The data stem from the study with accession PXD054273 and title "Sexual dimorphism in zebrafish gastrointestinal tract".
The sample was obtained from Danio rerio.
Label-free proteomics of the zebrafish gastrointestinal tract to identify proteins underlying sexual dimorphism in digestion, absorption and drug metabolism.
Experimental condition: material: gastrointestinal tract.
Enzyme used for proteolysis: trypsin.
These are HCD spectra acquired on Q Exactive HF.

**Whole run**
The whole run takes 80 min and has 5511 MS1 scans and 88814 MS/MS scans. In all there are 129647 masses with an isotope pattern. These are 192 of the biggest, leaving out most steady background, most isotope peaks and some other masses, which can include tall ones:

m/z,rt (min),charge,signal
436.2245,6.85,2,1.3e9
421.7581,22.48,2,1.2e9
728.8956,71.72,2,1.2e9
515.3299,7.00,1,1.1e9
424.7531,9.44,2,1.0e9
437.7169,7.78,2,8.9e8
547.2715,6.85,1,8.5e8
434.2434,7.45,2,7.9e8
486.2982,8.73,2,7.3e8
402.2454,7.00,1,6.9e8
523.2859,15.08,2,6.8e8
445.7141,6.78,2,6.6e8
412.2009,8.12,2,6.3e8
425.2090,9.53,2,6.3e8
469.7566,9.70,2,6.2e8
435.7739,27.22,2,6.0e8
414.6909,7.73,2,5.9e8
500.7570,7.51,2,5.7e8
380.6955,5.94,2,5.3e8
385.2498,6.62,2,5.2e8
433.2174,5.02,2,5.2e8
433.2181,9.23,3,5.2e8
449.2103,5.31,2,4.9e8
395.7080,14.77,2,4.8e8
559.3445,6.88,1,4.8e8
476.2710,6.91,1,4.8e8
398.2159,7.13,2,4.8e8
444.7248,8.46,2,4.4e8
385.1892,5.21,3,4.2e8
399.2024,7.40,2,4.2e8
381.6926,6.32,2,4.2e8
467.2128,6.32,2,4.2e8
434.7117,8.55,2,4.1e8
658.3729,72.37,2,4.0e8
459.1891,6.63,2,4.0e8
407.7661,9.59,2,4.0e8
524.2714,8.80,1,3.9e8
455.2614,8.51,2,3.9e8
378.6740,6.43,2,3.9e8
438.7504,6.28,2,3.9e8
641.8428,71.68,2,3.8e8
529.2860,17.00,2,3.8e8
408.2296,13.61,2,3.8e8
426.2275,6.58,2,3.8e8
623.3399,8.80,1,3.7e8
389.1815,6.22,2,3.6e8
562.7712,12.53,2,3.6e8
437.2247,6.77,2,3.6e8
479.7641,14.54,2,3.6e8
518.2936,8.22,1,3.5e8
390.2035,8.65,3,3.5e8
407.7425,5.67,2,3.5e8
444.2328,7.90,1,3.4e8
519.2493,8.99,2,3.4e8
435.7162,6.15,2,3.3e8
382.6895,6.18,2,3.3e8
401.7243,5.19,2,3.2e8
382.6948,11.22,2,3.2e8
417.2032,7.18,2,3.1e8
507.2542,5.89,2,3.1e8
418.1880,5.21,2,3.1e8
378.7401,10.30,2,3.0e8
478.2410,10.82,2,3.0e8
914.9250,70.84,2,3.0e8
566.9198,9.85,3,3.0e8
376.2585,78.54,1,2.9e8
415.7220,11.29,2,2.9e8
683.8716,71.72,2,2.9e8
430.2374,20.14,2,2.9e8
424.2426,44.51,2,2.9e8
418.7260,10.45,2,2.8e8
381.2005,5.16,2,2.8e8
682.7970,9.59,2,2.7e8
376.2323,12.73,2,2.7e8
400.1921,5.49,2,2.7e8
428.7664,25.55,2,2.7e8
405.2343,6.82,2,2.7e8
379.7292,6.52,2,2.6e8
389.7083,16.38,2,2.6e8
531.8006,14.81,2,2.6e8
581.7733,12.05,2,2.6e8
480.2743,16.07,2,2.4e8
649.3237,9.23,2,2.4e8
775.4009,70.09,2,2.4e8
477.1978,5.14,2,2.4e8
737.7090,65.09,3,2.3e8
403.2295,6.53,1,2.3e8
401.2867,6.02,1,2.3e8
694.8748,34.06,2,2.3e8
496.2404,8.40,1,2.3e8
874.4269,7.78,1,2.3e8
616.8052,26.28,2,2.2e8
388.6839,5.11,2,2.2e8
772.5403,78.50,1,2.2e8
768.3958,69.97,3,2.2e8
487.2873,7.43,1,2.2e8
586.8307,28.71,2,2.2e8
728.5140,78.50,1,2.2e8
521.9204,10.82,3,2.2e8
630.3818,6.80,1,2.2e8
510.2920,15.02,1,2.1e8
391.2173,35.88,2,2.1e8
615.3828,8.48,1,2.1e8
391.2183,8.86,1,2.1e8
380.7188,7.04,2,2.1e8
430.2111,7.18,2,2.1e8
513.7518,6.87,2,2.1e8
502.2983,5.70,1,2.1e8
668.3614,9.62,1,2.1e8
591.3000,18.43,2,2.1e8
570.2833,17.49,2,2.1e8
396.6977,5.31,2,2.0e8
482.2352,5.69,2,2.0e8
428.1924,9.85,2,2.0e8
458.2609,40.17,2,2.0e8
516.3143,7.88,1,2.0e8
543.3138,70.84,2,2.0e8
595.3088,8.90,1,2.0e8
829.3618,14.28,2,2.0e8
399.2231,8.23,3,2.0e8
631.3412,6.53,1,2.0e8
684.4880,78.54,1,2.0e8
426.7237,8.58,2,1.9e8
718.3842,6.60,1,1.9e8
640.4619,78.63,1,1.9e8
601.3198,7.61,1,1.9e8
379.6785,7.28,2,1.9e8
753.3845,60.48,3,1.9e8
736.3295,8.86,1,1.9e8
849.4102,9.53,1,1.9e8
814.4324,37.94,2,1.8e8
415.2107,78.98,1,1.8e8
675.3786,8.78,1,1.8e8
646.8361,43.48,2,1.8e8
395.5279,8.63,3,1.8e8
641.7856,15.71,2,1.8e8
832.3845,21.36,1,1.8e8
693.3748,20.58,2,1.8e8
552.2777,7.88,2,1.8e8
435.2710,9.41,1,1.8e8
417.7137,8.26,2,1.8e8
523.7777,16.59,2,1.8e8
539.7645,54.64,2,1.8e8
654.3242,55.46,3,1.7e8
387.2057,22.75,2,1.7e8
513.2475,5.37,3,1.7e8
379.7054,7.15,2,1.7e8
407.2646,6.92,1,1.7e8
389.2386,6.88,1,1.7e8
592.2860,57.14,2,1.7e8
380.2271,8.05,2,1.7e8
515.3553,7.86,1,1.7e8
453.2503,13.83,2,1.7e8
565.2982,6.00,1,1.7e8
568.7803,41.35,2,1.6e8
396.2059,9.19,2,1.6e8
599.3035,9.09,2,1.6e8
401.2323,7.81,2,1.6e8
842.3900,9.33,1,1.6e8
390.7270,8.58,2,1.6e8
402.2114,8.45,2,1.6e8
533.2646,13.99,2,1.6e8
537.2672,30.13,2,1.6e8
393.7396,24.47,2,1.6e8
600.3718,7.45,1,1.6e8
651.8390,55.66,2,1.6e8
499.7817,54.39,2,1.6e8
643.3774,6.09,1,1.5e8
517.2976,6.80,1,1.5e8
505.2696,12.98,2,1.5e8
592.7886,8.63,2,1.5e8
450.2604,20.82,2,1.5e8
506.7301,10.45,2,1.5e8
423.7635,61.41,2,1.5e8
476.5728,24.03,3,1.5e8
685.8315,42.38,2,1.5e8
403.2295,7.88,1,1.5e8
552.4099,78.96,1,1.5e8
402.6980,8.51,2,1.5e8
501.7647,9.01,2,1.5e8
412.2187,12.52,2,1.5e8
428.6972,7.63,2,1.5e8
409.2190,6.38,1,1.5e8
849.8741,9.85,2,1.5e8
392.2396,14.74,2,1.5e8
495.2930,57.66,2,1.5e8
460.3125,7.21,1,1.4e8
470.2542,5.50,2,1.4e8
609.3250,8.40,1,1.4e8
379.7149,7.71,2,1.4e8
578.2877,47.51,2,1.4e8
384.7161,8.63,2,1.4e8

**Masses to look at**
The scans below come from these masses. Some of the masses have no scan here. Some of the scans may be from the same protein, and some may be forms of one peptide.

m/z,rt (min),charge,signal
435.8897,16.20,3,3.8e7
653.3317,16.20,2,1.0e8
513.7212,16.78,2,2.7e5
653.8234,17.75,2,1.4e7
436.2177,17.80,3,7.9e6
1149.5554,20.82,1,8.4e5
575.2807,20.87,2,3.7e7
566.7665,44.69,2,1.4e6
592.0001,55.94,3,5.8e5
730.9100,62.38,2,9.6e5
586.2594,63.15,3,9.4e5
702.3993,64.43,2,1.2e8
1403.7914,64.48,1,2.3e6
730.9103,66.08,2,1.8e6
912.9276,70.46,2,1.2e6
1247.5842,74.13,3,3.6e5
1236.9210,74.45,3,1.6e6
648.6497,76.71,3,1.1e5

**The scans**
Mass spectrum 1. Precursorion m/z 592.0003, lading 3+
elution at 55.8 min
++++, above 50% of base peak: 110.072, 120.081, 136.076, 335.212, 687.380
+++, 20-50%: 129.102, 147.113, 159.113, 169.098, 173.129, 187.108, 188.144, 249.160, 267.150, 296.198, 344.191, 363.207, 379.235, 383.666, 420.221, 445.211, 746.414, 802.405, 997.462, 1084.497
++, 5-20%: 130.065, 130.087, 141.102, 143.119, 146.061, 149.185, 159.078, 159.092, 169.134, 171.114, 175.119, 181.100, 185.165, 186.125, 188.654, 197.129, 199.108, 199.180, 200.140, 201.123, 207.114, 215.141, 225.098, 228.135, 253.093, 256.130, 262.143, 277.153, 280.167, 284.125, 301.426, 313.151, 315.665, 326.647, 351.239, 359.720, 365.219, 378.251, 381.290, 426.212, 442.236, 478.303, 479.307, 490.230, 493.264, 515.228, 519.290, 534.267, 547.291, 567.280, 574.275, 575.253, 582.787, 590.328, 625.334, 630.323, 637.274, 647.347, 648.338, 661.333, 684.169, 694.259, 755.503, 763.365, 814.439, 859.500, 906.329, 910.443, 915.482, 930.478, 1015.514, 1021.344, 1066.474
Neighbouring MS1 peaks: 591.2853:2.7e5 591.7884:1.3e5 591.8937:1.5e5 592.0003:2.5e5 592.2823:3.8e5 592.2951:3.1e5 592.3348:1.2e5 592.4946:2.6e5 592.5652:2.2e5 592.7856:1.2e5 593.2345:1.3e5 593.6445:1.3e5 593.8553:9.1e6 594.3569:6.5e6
Sequence: (cam)-GQKYIVILDPAVSTGR
Conf.: 45%
Other candidates: GQK(cam)YIVILDPAVSTGR [25%]; another sequence or form [30%]
Protein: Sucrase-isomaltase, intestinal (si, A0AC58HWA7), if the peptide is right
Annotated peaks (first sequence): imm(Y) = 136.076; y1 = 175.119; b2-H2O = 225.098; internal-DPA = 284.125; b5-NH3²⁺ = 315.665; y7²⁺ = 344.191; y4 = 420.221; y5 = 519.290; b4 = 534.267; y6 = 590.328; b5-NH3 = 630.323; b5 = 647.347; y7 = 687.380; b6 = 746.414; y8 = 802.405; b7 = 859.500; y9 = 915.482

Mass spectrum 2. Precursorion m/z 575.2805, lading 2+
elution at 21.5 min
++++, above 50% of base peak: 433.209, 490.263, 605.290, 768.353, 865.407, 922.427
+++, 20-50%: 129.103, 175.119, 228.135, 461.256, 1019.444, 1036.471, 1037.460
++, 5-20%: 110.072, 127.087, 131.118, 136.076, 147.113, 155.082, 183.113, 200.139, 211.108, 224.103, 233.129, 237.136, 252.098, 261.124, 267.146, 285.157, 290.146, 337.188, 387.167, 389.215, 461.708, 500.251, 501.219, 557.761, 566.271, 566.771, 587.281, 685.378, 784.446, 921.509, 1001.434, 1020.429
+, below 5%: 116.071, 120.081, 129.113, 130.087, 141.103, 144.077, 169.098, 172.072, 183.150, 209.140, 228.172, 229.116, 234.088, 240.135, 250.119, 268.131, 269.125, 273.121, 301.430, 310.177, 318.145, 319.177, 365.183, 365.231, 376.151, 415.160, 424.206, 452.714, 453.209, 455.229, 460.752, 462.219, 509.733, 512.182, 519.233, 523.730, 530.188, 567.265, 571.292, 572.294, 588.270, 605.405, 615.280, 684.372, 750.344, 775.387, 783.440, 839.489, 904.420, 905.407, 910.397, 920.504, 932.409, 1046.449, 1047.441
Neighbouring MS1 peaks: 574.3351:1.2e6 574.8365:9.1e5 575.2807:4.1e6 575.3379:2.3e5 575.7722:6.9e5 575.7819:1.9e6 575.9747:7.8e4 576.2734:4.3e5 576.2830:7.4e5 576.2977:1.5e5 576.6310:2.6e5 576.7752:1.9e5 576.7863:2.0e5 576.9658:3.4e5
Sequence: LNGPYDTVDR
Conf.: 99%
Protein: Sucrase-isomaltase, intestinal (si, A0AC58HWA7)
Annotated peaks: internal-GP-CO = 127.087; imm(R) = 129.113; imm(Y) = 136.076; internal-NG-CO = 144.077; internal-GP = 155.082; internal-NG = 172.072; y1 = 175.119; a2 = 200.139; b2-NH3 = 211.108; b2 = 228.135; internal-PY-CO = 233.129; internal-PY = 261.124; b3-H2O = 267.146; b3-NH3 = 268.131; internal-NGP = 269.125; y2-NH3 = 273.121; b3 = 285.157; y2 = 290.146; internal-GPY = 318.145; b4-NH3 = 365.183; internal-PYD = 376.151; y3 = 389.215; y7-H2O²⁺ = 424.206; y7²⁺ = 433.209; y8-H2O²⁺ = 452.714; y8-NH3²⁺ = 453.209; y4 = 490.263; y9-H2O²⁺ = 509.733; parent-H2O²⁺ = 566.271; parent-NH3²⁺ = 566.771; y5-H2O = 587.281; y5 = 605.290; y6-H2O = 750.344; y6 = 768.353; y7 = 865.407; y8-H2O = 904.420; y8-NH3 = 905.407; y8 = 922.427; y9-NH3 = 1019.444; y9 = 1036.471
Looks chimeric with: KVHVIFNYK, 2+, precursor 574.33. Ions: y1 = 147.113; b2 = 228.172; y2 = 310.177; b3 = 365.231; y4 = 571.292; y5 = 684.372; y6 = 783.440; y7 = 920.504

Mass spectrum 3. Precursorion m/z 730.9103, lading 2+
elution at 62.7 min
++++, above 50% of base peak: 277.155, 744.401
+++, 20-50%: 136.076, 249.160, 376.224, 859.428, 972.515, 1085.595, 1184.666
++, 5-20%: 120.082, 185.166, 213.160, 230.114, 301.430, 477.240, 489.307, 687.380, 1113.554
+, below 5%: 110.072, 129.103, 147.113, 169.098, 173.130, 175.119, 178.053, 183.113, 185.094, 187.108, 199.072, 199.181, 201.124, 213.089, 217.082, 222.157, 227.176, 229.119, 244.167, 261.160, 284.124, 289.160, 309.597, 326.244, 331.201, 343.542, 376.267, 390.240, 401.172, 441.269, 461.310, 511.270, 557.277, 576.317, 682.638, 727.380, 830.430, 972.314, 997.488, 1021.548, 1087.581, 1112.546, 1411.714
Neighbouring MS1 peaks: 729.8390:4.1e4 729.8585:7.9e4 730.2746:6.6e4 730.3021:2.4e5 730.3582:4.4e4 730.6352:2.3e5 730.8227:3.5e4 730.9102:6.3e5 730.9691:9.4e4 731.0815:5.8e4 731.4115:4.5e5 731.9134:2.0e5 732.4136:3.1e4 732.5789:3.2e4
Sequence: none found

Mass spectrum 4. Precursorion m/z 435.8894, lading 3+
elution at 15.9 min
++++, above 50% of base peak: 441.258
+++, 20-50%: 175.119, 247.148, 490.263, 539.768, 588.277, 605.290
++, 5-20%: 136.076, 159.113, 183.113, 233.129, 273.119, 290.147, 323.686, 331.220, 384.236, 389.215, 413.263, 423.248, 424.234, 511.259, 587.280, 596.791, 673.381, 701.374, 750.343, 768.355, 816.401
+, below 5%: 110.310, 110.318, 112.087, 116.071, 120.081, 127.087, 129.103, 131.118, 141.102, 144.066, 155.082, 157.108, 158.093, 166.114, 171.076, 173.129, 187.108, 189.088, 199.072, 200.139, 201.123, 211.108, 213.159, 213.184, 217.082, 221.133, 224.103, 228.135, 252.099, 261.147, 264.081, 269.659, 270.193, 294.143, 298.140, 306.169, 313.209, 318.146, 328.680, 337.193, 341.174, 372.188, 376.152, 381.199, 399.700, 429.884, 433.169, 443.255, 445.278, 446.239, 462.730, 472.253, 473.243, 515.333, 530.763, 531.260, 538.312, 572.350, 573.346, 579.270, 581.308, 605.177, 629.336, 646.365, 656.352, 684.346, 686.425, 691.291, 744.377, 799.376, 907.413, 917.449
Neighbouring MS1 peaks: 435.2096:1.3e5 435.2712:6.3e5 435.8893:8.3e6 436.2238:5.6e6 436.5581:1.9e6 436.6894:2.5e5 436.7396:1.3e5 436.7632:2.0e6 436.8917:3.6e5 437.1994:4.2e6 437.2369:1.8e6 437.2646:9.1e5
Against scan 2, this peptide measures about 156.10 Da heavier. The peaks in common include that scan's y1, y2, y3, y4, y5 and y6. Shifted by that mass: that scan's b2 to 384.236 (b3 here), b3 to 441.258 (b4 here).
Sequence: RLNGPYDTVDR
Conf.: 99%
Protein: Sucrase-isomaltase, intestinal (si, A0AC58HWA7)
Annotated peaks: imm(R-NH3) = 112.087; b2-NH3²⁺ = 127.087; imm(Y) = 136.076; internal-GP = 155.082; y1-H2O = 157.108; y1-NH3 = 158.093; internal-TV-CO = 173.129; y1 = 175.119; internal-TV-H2O = 183.113; internal-DT-CO = 189.088; internal-DT-H2O = 199.072; internal-LN-CO = 200.139; internal-TV = 201.123; internal-DT = 217.082; b4²⁺ = 221.133; internal-LN = 228.135; b5-NH3²⁺ = 261.147; b5²⁺ = 269.659; b2 = 270.193; y2-NH3 = 273.119; y2 = 290.147; y5-H2O²⁺ = 294.143; internal-GPY = 318.146; y3-NH3 = 372.188; internal-PYD = 376.152; b3 = 384.236; y3 = 389.215; b7-H2O²⁺ = 399.700; a4 = 413.263; b4-H2O = 423.248; b4-NH3 = 424.234; parent-H2O³⁺ = 429.884; b4 = 441.258; y4-H2O = 472.253; y4 = 490.263; b5 = 538.312; y5-H2O = 587.280; y5 = 605.290; a6 = 673.381; b6-NH3 = 684.346; internal-PYDTVD = 691.291; b6 = 701.374; y6-H2O = 750.343; y6 = 768.355; b7-NH3 = 799.376; b7 = 816.401; b8 = 917.449

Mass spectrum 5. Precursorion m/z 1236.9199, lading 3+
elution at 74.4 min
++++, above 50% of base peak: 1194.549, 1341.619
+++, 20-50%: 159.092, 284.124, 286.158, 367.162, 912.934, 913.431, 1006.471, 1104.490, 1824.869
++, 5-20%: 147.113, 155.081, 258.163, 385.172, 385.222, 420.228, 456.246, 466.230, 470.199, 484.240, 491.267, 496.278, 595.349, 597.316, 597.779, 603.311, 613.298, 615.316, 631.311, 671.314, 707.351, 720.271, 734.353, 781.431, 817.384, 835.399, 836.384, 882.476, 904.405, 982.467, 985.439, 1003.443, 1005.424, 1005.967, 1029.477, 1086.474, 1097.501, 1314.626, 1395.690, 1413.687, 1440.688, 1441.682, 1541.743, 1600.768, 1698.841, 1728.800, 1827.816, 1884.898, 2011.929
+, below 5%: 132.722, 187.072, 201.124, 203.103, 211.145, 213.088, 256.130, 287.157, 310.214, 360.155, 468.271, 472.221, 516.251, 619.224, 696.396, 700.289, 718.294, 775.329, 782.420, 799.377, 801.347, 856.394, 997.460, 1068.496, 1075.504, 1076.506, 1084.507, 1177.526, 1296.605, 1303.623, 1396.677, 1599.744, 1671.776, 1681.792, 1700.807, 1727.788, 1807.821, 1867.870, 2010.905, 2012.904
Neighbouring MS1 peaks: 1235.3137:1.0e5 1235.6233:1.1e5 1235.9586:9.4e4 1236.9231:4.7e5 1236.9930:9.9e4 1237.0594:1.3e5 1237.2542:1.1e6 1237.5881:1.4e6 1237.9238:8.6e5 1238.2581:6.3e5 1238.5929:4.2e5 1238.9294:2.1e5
Sequence: VWVTESDGETPLVGEVWPGETVFPDFTNEAC(cam)IK
Conf.: 99%
Protein: Sucrase-isomaltase, intestinal (si, A0AC58HWA7)
Annotated peaks: y1 = 147.113; internal-PG = 155.081; imm(W) = 159.092; internal-GE = 187.072; internal-VT = 201.124; internal-PL = 211.145; internal-PD = 213.088; a2 = 258.163; internal-PGE = 284.124; b2 = 286.158; internal-PLV = 310.214; internal-FPD = 360.155; internal-GETP = 385.172; b3 = 385.222; y3 = 420.228; internal-GEVW = 472.221; internal-PGETV = 484.240; y4 = 491.267; internal-PLVGE = 496.278; internal-WVTE = 516.251; internal-PLVGEV = 595.349; y10²⁺ = 597.779; b5 = 615.316; internal-PGETVF = 631.311; y11²⁺ = 671.314; y6 = 734.353; b7-H2O = 799.377; b7 = 817.384; y7 = 835.399; b8-H2O = 856.394; y16-NH3²⁺ = 904.405; y16²⁺ = 912.934; y16²⁺ M+1 = 913.431; y8 = 982.467; b9-H2O = 985.439; y17-NH3²⁺ = 997.460; b9 = 1003.443; y17²⁺ = 1005.967; y17²⁺ M+1 = 1006.471; b10-H2O = 1086.474; y9 = 1097.501; b10 = 1104.490; y10-NH3 = 1177.526; y10 = 1194.549; b12-H2O = 1296.605; b12 = 1314.626; y11 = 1341.619; b13-H2O = 1395.690; b13 = 1413.687; y12 = 1440.688; y12 M+1 = 1441.682; y13 = 1541.743; b15 = 1599.744; b16 = 1698.841; y15 = 1727.788; y15 M+1 = 1728.800; y16-NH3 = 1807.821; y16 = 1824.869; b17 = 1884.898; y17 = 2010.905

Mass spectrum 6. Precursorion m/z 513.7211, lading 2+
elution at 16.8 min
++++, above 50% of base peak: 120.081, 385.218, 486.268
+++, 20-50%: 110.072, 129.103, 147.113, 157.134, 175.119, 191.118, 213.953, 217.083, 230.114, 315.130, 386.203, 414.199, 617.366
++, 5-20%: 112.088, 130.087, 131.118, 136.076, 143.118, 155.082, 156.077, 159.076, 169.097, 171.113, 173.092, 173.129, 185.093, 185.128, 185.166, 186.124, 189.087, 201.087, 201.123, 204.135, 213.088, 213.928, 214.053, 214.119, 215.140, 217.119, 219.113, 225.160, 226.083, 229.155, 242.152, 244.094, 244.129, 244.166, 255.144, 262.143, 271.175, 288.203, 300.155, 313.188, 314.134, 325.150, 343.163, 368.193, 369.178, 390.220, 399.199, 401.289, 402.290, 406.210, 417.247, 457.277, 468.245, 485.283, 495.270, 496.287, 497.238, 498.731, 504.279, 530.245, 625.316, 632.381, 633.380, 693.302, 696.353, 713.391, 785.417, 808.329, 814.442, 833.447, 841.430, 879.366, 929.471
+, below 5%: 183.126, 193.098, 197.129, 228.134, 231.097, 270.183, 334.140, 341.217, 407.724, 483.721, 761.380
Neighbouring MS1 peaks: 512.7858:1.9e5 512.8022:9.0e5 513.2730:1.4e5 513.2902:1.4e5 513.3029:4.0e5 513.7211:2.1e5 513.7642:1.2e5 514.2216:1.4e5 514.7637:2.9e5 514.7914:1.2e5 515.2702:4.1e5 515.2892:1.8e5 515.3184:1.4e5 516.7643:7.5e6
Sequence: FADYMHDK
Conf.: 95%
Protein: Sucrase-isomaltase, intestinal (si, A0AC58HWA7)
Annotated peaks: imm(H) = 110.072; imm(F) = 120.081; y1-H2O = 129.103; y1-NH3 = 130.087; imm(Y) = 136.076; y1 = 147.113; a2 = 191.118; b2 = 219.113; y2-H2O = 244.129; y2 = 262.143; b3 = 334.140; y3 = 399.199; y4 = 530.245; y5 = 693.302; y6 = 808.329; y7 = 879.366

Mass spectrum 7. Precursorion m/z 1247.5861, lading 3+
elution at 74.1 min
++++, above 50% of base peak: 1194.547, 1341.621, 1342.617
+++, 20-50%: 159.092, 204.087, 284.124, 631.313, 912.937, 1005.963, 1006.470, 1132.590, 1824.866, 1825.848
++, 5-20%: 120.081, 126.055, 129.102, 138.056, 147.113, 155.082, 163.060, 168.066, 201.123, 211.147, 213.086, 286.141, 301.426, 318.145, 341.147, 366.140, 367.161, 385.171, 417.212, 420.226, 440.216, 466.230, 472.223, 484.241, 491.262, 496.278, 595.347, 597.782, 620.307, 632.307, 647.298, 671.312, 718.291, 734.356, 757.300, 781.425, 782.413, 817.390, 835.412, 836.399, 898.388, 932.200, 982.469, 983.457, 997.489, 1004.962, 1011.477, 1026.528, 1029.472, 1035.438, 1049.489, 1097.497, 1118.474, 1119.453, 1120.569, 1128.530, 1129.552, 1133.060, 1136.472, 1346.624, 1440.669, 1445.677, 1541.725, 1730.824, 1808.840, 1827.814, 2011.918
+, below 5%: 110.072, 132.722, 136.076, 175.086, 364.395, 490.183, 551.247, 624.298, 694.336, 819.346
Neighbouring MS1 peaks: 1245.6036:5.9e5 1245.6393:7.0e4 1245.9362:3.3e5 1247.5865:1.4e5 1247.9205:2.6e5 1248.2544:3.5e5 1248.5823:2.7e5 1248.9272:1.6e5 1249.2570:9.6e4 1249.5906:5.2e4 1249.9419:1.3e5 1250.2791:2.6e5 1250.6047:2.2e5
Compared with scan 5, the neutral mass is about 32.00 Da heavier. The peaks in common include that scan's y10²⁺, y11, y11²⁺, y12, y13, y16, y16²⁺ and y17²⁺. Shifted by that mass: scan 5's b3 to 417.212, b9 to 1035.438, b10 to 1136.472, b12 to 1346.624, b13 to 1445.677.
Sequence: VW(diox)VTESDGETPLVGEVWPGETVFPDFTNEAC(cam)IK
Conf.: 90%
Protein: Sucrase-isomaltase, intestinal (si, A0AC58HWA7)
Annotated peaks: imm(F) = 120.081; y1-H2O = 129.102; y1 = 147.113; internal-PG = 155.082; imm(W) = 159.092; internal-VT = 201.123; internal-PD = 213.086; internal-PGE = 284.124; internal-VGE = 286.141; b2 = 318.145; internal-GETP = 385.171; b3 = 417.212; y3 = 420.226; internal-GEVW = 472.223; internal-PGETV = 484.241; y4 = 491.262; internal-PLVGE = 496.278; internal-PLVGEV = 595.347; y10²⁺ = 597.782; y5 = 620.307; internal-PGETVF = 631.313; b5 = 647.298; y11²⁺ = 671.312; y6 = 734.356; y7-H2O = 817.390; y7 = 835.412; y16²⁺ = 912.937; y8 = 982.469; y17²⁺ = 1005.963; y17²⁺ M+1 = 1006.470; b9 = 1035.438; y9 = 1097.497; b10-H2O = 1118.474; b10 = 1136.472; y10 = 1194.547; y11 = 1341.621; y11 M+1 = 1342.617; b12 = 1346.624; y12 = 1440.669; b13 = 1445.677; y13 = 1541.725; b16 = 1730.824; y16 = 1824.866

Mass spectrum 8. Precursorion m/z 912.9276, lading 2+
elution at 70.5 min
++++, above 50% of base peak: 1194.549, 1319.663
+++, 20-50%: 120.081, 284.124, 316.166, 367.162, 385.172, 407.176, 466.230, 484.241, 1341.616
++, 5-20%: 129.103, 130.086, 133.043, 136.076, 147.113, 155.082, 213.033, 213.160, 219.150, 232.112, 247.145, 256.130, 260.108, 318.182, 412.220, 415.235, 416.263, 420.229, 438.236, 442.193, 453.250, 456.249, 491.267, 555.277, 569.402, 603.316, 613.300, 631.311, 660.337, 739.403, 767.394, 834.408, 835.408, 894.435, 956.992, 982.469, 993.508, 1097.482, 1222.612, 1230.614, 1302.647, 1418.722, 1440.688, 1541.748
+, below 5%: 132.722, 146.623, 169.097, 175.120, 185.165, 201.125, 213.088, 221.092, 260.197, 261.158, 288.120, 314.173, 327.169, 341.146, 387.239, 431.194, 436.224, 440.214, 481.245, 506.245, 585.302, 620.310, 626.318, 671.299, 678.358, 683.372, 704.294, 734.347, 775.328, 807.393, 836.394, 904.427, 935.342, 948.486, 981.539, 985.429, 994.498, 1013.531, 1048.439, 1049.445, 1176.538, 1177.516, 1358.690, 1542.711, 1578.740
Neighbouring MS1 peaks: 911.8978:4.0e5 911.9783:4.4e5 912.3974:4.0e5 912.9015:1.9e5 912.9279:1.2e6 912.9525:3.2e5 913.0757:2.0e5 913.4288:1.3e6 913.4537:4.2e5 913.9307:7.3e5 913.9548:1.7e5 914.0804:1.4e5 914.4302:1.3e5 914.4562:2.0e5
Compared with scan 5, the neutral mass is about 1883.90 Da lighter. Recurring here: that scan's y4, y6, y7, y8, y10, y11, y12 and y13.
Sequence: PGETVFPDFTNEAC(cam)IK
Conf.: 99%
Protein: Sucrase-isomaltase, intestinal (si, A0AC58HWA7)
Annotated peaks: imm(F) = 120.081; y1-H2O = 129.103; y1-NH3 = 130.086; imm(C(cam)) = 133.043; y1 = 147.113; b2 = 155.082; internal-TV = 201.125; internal-PD = 213.088; internal-VF-CO = 219.150; internal-VF = 247.145; a3 = 256.130; y2 = 260.197; b3 = 284.124; internal-GET = 288.120; b4-H2O = 367.162; b4 = 385.172; y3 = 420.229; a5 = 456.249; b5-H2O = 466.230; b5 = 484.241; y4 = 491.267; a6 = 603.316; b6-H2O = 613.300; y5 = 620.310; b6 = 631.311; internal-PDFTNE = 704.294; y6 = 734.347; y7 = 835.408; y8 = 982.469; y10-H2O = 1176.538; y10-NH3 = 1177.516; y10 = 1194.549; y11 = 1341.616; y12 = 1440.688; y13 = 1541.748

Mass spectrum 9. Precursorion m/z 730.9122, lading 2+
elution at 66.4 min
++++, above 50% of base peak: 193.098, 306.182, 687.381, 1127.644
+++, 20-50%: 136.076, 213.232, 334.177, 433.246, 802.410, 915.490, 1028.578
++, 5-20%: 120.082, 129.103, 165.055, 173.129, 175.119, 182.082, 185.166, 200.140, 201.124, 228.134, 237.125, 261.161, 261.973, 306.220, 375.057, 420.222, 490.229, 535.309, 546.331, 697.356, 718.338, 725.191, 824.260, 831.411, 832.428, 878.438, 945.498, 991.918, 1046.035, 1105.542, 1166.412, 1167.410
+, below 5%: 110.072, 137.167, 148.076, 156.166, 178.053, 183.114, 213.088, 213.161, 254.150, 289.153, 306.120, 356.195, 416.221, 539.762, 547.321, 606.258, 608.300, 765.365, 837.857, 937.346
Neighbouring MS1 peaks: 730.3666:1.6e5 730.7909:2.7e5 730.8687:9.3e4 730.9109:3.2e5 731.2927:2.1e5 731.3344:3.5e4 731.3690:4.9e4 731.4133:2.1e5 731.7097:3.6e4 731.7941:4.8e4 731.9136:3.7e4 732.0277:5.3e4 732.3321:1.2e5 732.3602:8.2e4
Sequence: (cam)-YIVILDPAVSTGR
Conf.: 70%
Other candidates: another sequence or form [30%]
Protein: Sucrase-isomaltase, intestinal (si, A0AC58HWA7), if the peptide is right
Annotated peaks: imm(Y) = 136.076; y1 = 175.119; internal-IV-CO = 185.166; a1 = 193.098; internal-DP = 213.088; internal-IV = 213.161; a2 = 306.182; b2 = 334.177; y4 = 420.222; b3 = 433.246; b4 = 546.331; y7 = 687.381; y8 = 802.410; y9 = 915.490; y10 = 1028.578; y11 = 1127.644

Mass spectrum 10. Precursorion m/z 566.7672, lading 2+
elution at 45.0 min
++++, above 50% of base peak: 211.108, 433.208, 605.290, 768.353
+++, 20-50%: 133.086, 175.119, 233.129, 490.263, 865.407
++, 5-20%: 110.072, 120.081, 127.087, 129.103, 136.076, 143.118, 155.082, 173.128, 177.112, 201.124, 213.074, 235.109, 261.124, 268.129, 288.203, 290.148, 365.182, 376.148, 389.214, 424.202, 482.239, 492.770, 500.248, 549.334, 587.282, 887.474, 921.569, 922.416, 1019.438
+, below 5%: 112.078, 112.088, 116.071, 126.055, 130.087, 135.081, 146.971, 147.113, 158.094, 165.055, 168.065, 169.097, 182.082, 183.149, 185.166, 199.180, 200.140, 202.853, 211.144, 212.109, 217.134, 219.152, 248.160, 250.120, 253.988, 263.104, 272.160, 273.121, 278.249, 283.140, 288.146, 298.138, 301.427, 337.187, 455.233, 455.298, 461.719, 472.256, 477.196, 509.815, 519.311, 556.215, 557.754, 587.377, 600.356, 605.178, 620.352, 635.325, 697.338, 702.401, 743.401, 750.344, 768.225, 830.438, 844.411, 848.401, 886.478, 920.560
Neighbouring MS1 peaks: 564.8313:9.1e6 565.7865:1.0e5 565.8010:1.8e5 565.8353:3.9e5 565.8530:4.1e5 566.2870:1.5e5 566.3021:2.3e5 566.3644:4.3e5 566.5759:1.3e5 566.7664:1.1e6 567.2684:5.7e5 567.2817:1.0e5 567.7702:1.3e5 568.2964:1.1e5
Against scan 2, this peptide measures about 17.03 Da lighter. The peaks in common include that scan's y1, y2, y3, y4, y5, y6, y7 and y7²⁺. Moved by the same mass: that scan's b2 to 211.108, b3 to 268.129, y9 to 1019.438.
Sequence: LN(-nh3)GPYDTVDR
Conf.: 75%
Other candidates: another sequence or form [25%]
Protein: Sucrase-isomaltase, intestinal (si, A0AC58HWA7), if the peptide is right
Annotated peaks: imm(R-NH3) = 112.088; internal-GP-CO = 127.087; imm(Y) = 136.076; internal-GP = 155.082; y1-NH3 = 158.094; internal-TV-CO = 173.128; y1 = 175.119; internal-TV = 201.124; b2 = 211.108; internal-PY-CO = 233.129; b3-H2O = 250.120; internal-PY = 261.124; b3 = 268.129; y2-NH3 = 273.121; y2 = 290.148; a4 = 337.187; b4 = 365.182; internal-PYD = 376.148; y3 = 389.214; y7-H2O²⁺ = 424.202; y7²⁺ = 433.208; y8²⁺ = 461.719; y4-H2O = 472.256; internal-PYDT = 477.196; y4 = 490.263; y5-H2O = 587.282; y5 = 605.290; y6-H2O = 750.344; y6 = 768.353; y7 = 865.407; y9 = 1019.438

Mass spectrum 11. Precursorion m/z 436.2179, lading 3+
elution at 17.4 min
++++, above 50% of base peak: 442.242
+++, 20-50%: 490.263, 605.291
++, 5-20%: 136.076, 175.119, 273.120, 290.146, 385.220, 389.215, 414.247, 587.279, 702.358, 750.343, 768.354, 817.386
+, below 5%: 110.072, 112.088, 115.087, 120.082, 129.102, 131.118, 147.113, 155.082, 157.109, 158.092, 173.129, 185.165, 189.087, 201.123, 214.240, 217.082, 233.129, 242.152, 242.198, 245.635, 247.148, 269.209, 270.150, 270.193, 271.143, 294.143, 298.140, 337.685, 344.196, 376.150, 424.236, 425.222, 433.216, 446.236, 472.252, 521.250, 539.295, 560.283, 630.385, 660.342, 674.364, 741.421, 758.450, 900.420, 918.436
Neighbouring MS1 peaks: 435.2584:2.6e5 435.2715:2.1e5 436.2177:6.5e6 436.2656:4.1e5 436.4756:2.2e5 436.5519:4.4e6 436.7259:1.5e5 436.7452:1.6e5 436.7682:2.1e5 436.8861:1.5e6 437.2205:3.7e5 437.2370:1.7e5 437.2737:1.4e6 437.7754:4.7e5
Compared with scan 4, the neutral mass is about 0.99 Da heavier. The peaks in common include that scan's b2, y1, y2, y3, y4, y5 and y6. Shifted by that mass, divided by the ion's charge: scan 4's b3 to 385.220, b4 to 442.242, b5 to 539.295, b5²⁺ to 270.150, b6 to 702.358.
Sequence: RLN(deam)GPYDTVDR
Conf.: 99%
Protein: Sucrase-isomaltase, intestinal (si, A0AC58HWA7)
Annotated peaks: imm(R-NH3) = 112.088; imm(Y) = 136.076; internal-GP = 155.082; y1-H2O = 157.109; y1-NH3 = 158.092; internal-TV-CO = 173.129; y1 = 175.119; internal-DT-CO = 189.087; internal-TV = 201.123; internal-DT = 217.082; a2 = 242.198; y4²⁺ = 245.635; b5²⁺ = 270.150; b2 = 270.193; y2-NH3 = 273.120; y2 = 290.146; y5-H2O²⁺ = 294.143; internal-PYD = 376.150; b3 = 385.220; y3 = 389.215; a4 = 414.247; b4 = 442.242; y4-H2O = 472.252; y4 = 490.263; b5 = 539.295; y5-H2O = 587.279; y5 = 605.291; a6 = 674.364; b6 = 702.358; y6-H2O = 750.343; y6 = 768.354; b7 = 817.386; b8-H2O = 900.420; b8 = 918.436

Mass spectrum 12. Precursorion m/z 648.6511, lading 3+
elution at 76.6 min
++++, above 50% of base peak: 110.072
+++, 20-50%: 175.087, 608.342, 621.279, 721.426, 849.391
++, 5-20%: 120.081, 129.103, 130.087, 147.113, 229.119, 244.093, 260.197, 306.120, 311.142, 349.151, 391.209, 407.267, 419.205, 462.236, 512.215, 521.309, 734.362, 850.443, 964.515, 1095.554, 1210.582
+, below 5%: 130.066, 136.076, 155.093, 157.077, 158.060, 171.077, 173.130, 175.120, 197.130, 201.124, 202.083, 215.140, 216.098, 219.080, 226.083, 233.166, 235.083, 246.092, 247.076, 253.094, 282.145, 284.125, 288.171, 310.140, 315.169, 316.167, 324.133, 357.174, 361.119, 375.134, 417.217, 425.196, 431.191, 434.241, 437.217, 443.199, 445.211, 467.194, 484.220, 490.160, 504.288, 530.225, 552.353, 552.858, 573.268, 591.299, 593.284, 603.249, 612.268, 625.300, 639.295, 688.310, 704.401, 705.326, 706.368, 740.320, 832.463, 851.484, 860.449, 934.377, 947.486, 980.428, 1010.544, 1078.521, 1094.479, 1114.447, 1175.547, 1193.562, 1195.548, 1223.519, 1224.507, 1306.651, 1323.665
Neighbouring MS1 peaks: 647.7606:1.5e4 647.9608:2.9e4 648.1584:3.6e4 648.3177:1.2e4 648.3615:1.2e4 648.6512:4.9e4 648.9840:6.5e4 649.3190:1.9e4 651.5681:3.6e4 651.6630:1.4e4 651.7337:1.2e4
Sequence: HDALW(ox)ID(-h2o)MNEISNFIK
Conf.: 90%
Protein: Sucrase-isomaltase, intestinal (si, A0AC58HWA7)
Annotated peaks: imm(H) = 110.072; imm(F) = 120.081; y1-H2O = 129.103; y1-NH3 = 130.087; y1 = 147.113; internal-IS-CO = 173.130; internal-IS = 201.124; internal-SN = 202.083; internal-NE-CO = 216.098; internal-NE-H2O = 226.083; b2-H2O = 235.083; internal-NE = 244.093; internal-MN = 246.092; b2 = 253.094; y2 = 260.197; internal-LW(ox)-CO = 288.171; b3-H2O = 306.120; b5-H2O²⁺ = 311.142; internal-ISN = 315.169; internal-LW(ox) = 316.167; b3 = 324.133; internal-SNF = 349.151; internal-MNE = 375.134; y3 = 407.267; b4-H2O = 419.205; b7²⁺ = 425.196; b4 = 437.217; internal-ISNF = 462.236; y4-NH3 = 504.288; y4 = 521.309; y5 = 608.342; b10²⁺ = 612.268; b5-H2O = 621.279; b5 = 639.295; y6-NH3 = 704.401; y6 = 721.426; b6-H2O = 734.362; y7-H2O = 832.463; b7 = 849.391; y8-NH3 = 947.486; y8 = 964.515; b8 = 980.428; y9-NH3 = 1078.521; b9 = 1094.479; y9 = 1095.554; y10-NH3 = 1175.547; b10 = 1223.519

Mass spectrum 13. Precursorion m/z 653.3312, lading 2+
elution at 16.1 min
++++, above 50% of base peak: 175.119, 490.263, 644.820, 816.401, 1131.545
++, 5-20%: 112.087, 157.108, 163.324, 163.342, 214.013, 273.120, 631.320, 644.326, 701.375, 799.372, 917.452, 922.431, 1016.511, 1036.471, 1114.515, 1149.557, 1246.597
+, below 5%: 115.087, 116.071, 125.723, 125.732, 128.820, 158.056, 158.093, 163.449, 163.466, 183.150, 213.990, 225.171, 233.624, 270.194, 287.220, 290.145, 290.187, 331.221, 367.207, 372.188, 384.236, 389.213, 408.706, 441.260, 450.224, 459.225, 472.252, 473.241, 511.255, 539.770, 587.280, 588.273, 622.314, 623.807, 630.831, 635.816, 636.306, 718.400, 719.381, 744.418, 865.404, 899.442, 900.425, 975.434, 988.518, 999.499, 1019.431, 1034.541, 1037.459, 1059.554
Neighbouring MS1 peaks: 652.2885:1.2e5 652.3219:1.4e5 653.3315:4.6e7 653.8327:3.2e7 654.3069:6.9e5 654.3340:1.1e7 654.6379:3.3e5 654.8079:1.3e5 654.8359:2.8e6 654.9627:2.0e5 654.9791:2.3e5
The same neutral mass as scan 4, in a different charge state and at about the same time. Shared peaks include scan 4's b4, b6, b7, b8, y1, y2, y3 and y4.
Sequence: RLNGPYDTVDR
Conf.: 99%
Protein: Sucrase-isomaltase, intestinal (si, A0AC58HWA7)
Annotated peaks: imm(R-NH3) = 112.087; y1-H2O = 157.108; y1-NH3 = 158.093; y1 = 175.119; b2 = 270.194; y2-NH3 = 273.120; y2 = 290.145; b3-NH3 = 367.207; y3-NH3 = 372.188; b3 = 384.236; y3 = 389.213; b7²⁺ = 408.706; b4 = 441.260; b8-H2O²⁺ = 450.224; b8²⁺ = 459.225; y4-H2O = 472.252; y4-NH3 = 473.241; y4 = 490.263; y5-H2O = 587.280; y5-NH3 = 588.273; parent-H2O²⁺ = 644.326; parent-NH3²⁺ = 644.820; b6 = 701.375; b7-NH3 = 799.372; b7 = 816.401; y7 = 865.404; b8-H2O = 899.442; b8-NH3 = 900.425; b8 = 917.452; y8 = 922.431; a9 = 988.518; b9-NH3 = 999.499; b9 = 1016.511; y9-NH3 = 1019.431; y9 = 1036.471; b10-NH3 = 1114.515; b10 = 1131.545; y10 = 1149.557

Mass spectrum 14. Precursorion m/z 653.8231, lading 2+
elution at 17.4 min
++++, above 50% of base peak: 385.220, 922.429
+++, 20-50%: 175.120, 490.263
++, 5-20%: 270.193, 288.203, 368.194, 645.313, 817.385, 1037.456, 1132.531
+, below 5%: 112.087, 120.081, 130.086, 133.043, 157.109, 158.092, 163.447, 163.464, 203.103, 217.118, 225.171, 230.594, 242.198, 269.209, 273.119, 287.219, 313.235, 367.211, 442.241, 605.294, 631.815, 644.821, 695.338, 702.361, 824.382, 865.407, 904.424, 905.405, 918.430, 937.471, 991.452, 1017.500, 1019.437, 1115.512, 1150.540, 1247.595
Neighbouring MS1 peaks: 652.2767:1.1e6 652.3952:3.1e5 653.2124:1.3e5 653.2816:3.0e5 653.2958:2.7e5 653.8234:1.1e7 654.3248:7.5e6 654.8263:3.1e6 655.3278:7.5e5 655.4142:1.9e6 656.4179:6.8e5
The same neutral mass as scan 11, in a different charge state and at about the same time. The peaks in common include scan 11's b3, b4, b6, b7, b8, y1, y4 and y5.
Sequence: RLN(deam)GPYDTVDR
Conf.: 99%
Protein: Sucrase-isomaltase, intestinal (si, A0AC58HWA7)
Annotated peaks: imm(R-NH3) = 112.087; y1-H2O = 157.109; y1-NH3 = 158.092; y1 = 175.120; a2 = 242.198; b2 = 270.193; y2-NH3 = 273.119; b3-H2O = 367.211; b3-NH3 = 368.194; b3 = 385.220; b4 = 442.241; y4 = 490.263; y5 = 605.294; parent-H2O²⁺ = 644.821; parent-NH3²⁺ = 645.313; b6 = 702.361; b7 = 817.385; y7 = 865.407; y8-H2O = 904.424; y8-NH3 = 905.405; b8 = 918.430; y8 = 922.429; b9 = 1017.500; y9-H2O = 1019.437; y9 = 1037.456; b10-NH3 = 1115.512; b10 = 1132.531; y10 = 1150.540

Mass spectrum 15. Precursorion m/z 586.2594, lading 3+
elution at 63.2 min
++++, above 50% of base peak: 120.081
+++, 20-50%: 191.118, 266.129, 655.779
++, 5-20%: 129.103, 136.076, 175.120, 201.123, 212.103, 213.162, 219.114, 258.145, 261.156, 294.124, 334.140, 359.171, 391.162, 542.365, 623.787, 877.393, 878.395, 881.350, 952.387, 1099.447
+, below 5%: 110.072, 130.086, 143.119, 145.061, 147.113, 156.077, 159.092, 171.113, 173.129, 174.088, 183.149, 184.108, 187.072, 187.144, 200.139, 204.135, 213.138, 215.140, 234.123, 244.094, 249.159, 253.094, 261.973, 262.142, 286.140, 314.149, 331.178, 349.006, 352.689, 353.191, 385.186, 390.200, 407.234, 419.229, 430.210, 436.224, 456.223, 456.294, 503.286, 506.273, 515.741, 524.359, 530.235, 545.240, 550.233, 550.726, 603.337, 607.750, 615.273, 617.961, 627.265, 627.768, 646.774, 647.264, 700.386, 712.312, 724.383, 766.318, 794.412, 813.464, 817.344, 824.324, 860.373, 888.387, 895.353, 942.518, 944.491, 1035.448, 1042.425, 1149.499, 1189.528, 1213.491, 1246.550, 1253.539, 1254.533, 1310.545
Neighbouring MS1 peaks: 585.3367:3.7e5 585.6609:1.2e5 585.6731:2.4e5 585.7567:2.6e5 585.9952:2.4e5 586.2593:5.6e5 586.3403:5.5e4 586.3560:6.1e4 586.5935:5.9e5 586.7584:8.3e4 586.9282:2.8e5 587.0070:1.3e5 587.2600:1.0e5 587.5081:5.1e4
Compared with scan 6, this peptide measures about 730.33 Da heavier. Shared peaks include scan 6's b2, b3, y1 and y2.
Sequence: FADLPNFADYM(ox)H(cam)DK
Conf.: 85%
Other candidates: another sequence or form [15%]
Protein: Sucrase-isomaltase, intestinal (si, A0AC58HWA7)
Annotated peaks: imm(H) = 110.072; imm(F) = 120.081; y1-H2O = 129.103; y1-NH3 = 130.086; imm(Y) = 136.076; y1 = 147.113; internal-PN-CO = 184.108; internal-AD = 187.072; a2 = 191.118; internal-PN = 212.103; b2 = 219.114; y2 = 262.142; b3 = 334.140; internal-PNF = 359.171; internal-PNFA = 430.210; y3 = 456.223; internal-PNFAD = 545.240; y8²⁺ = 550.233; y10-H2O²⁺ = 646.774; y10-NH3²⁺ = 647.264; y10²⁺ = 655.779; y11²⁺ = 712.312; y5 = 766.318; y6-CH4SO = 817.344; y6 = 881.350; y7-CH4SO = 888.387; y7 = 952.387; y8-CH4SO = 1035.448; y8 = 1099.447; y9-CH4SO = 1149.499; y9 = 1213.491; y10-CH4SO = 1246.550; y10 = 1310.545

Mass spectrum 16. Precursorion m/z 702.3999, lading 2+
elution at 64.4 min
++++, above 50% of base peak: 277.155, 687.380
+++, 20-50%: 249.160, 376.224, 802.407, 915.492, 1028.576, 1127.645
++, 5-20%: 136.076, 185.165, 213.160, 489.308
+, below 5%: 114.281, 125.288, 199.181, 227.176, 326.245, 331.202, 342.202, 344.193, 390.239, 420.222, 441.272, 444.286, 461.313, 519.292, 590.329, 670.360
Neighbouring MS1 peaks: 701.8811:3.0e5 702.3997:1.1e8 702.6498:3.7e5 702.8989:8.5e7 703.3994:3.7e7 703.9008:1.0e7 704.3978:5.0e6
Sequence: YIVILDPAVSTGR
Conf.: 99%
Protein: Sucrase-isomaltase, intestinal (si, A0AC58HWA7)
Annotated peaks: imm(Y) = 136.076; internal-IV-CO = 185.165; internal-IL-CO = 199.181; internal-IV = 213.160; internal-IL = 227.176; a2 = 249.160; b2 = 277.155; internal-IVI = 326.245; internal-ILD = 342.202; y7²⁺ = 344.193; b3 = 376.224; y4 = 420.222; internal-VILD = 441.272; a4 = 461.313; b4 = 489.308; y5 = 519.292; y6 = 590.329; y7-NH3 = 670.360; y7 = 687.380; y8 = 802.407; y9 = 915.492; y10 = 1028.576; y11 = 1127.645

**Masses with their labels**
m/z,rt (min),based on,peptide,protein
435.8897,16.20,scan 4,RLNGPYDTVDR,"Sucrase-isomaltase, intestinal (A0AC58HWA7)"
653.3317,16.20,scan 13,RLNGPYDTVDR,"Sucrase-isomaltase, intestinal (A0AC58HWA7)"
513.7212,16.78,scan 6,FADYMHDK,"Sucrase-isomaltase, intestinal (A0AC58HWA7)"
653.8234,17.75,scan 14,RLN(deam)GPYDTVDR,"Sucrase-isomaltase, intestinal (A0AC58HWA7)"
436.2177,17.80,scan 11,RLN(deam)GPYDTVDR,"Sucrase-isomaltase, intestinal (A0AC58HWA7)"
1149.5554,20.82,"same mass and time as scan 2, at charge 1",LNGPYDTVDR,"Sucrase-isomaltase, intestinal (A0AC58HWA7)"
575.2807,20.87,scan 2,LNGPYDTVDR,"Sucrase-isomaltase, intestinal (A0AC58HWA7)"
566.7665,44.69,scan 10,LN(-nh3)GPYDTVDR (uncertain),"Sucrase-isomaltase, intestinal (A0AC58HWA7), if the peptide is right"
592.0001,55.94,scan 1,(cam)-GQKYIVILDPAVSTGR (only a guess),"Sucrase-isomaltase, intestinal (A0AC58HWA7), if the peptide is right"
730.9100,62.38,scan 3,unassigned,-
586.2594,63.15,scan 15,FADLPNFADYM(ox)H(cam)DK,"Sucrase-isomaltase, intestinal (A0AC58HWA7)"
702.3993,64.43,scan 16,YIVILDPAVSTGR,"Sucrase-isomaltase, intestinal (A0AC58HWA7)"
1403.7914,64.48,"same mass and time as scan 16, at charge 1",YIVILDPAVSTGR,"Sucrase-isomaltase, intestinal (A0AC58HWA7)"
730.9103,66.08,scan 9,(cam)-YIVILDPAVSTGR (uncertain),"Sucrase-isomaltase, intestinal (A0AC58HWA7), if the peptide is right"
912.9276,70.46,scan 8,PGETVFPDFTNEAC(cam)IK,"Sucrase-isomaltase, intestinal (A0AC58HWA7)"
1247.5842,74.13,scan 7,VW(diox)VTESDGETPLVGEVWPGETVFPDFTNEAC(cam)IK,"Sucrase-isomaltase, intestinal (A0AC58HWA7)"
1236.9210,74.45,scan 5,VWVTESDGETPLVGEVWPGETVFPDFTNEAC(cam)IK,"Sucrase-isomaltase, intestinal (A0AC58HWA7)"
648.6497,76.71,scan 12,HDALW(ox)ID(-h2o)MNEISNFIK,"Sucrase-isomaltase, intestinal (A0AC58HWA7)"

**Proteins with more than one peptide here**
- Scans 2, 4, 5, 6, 7, 8, 11, 12, 13, 14, 15 and 16: 8 peptides of Sucrase-isomaltase, intestinal (si, A0AC58HWA7). These scans cover residues 393-406, 410-433, 439-471 and 486-501 of its 1809 residues. Scans 1, 9 and 10 may belong here too.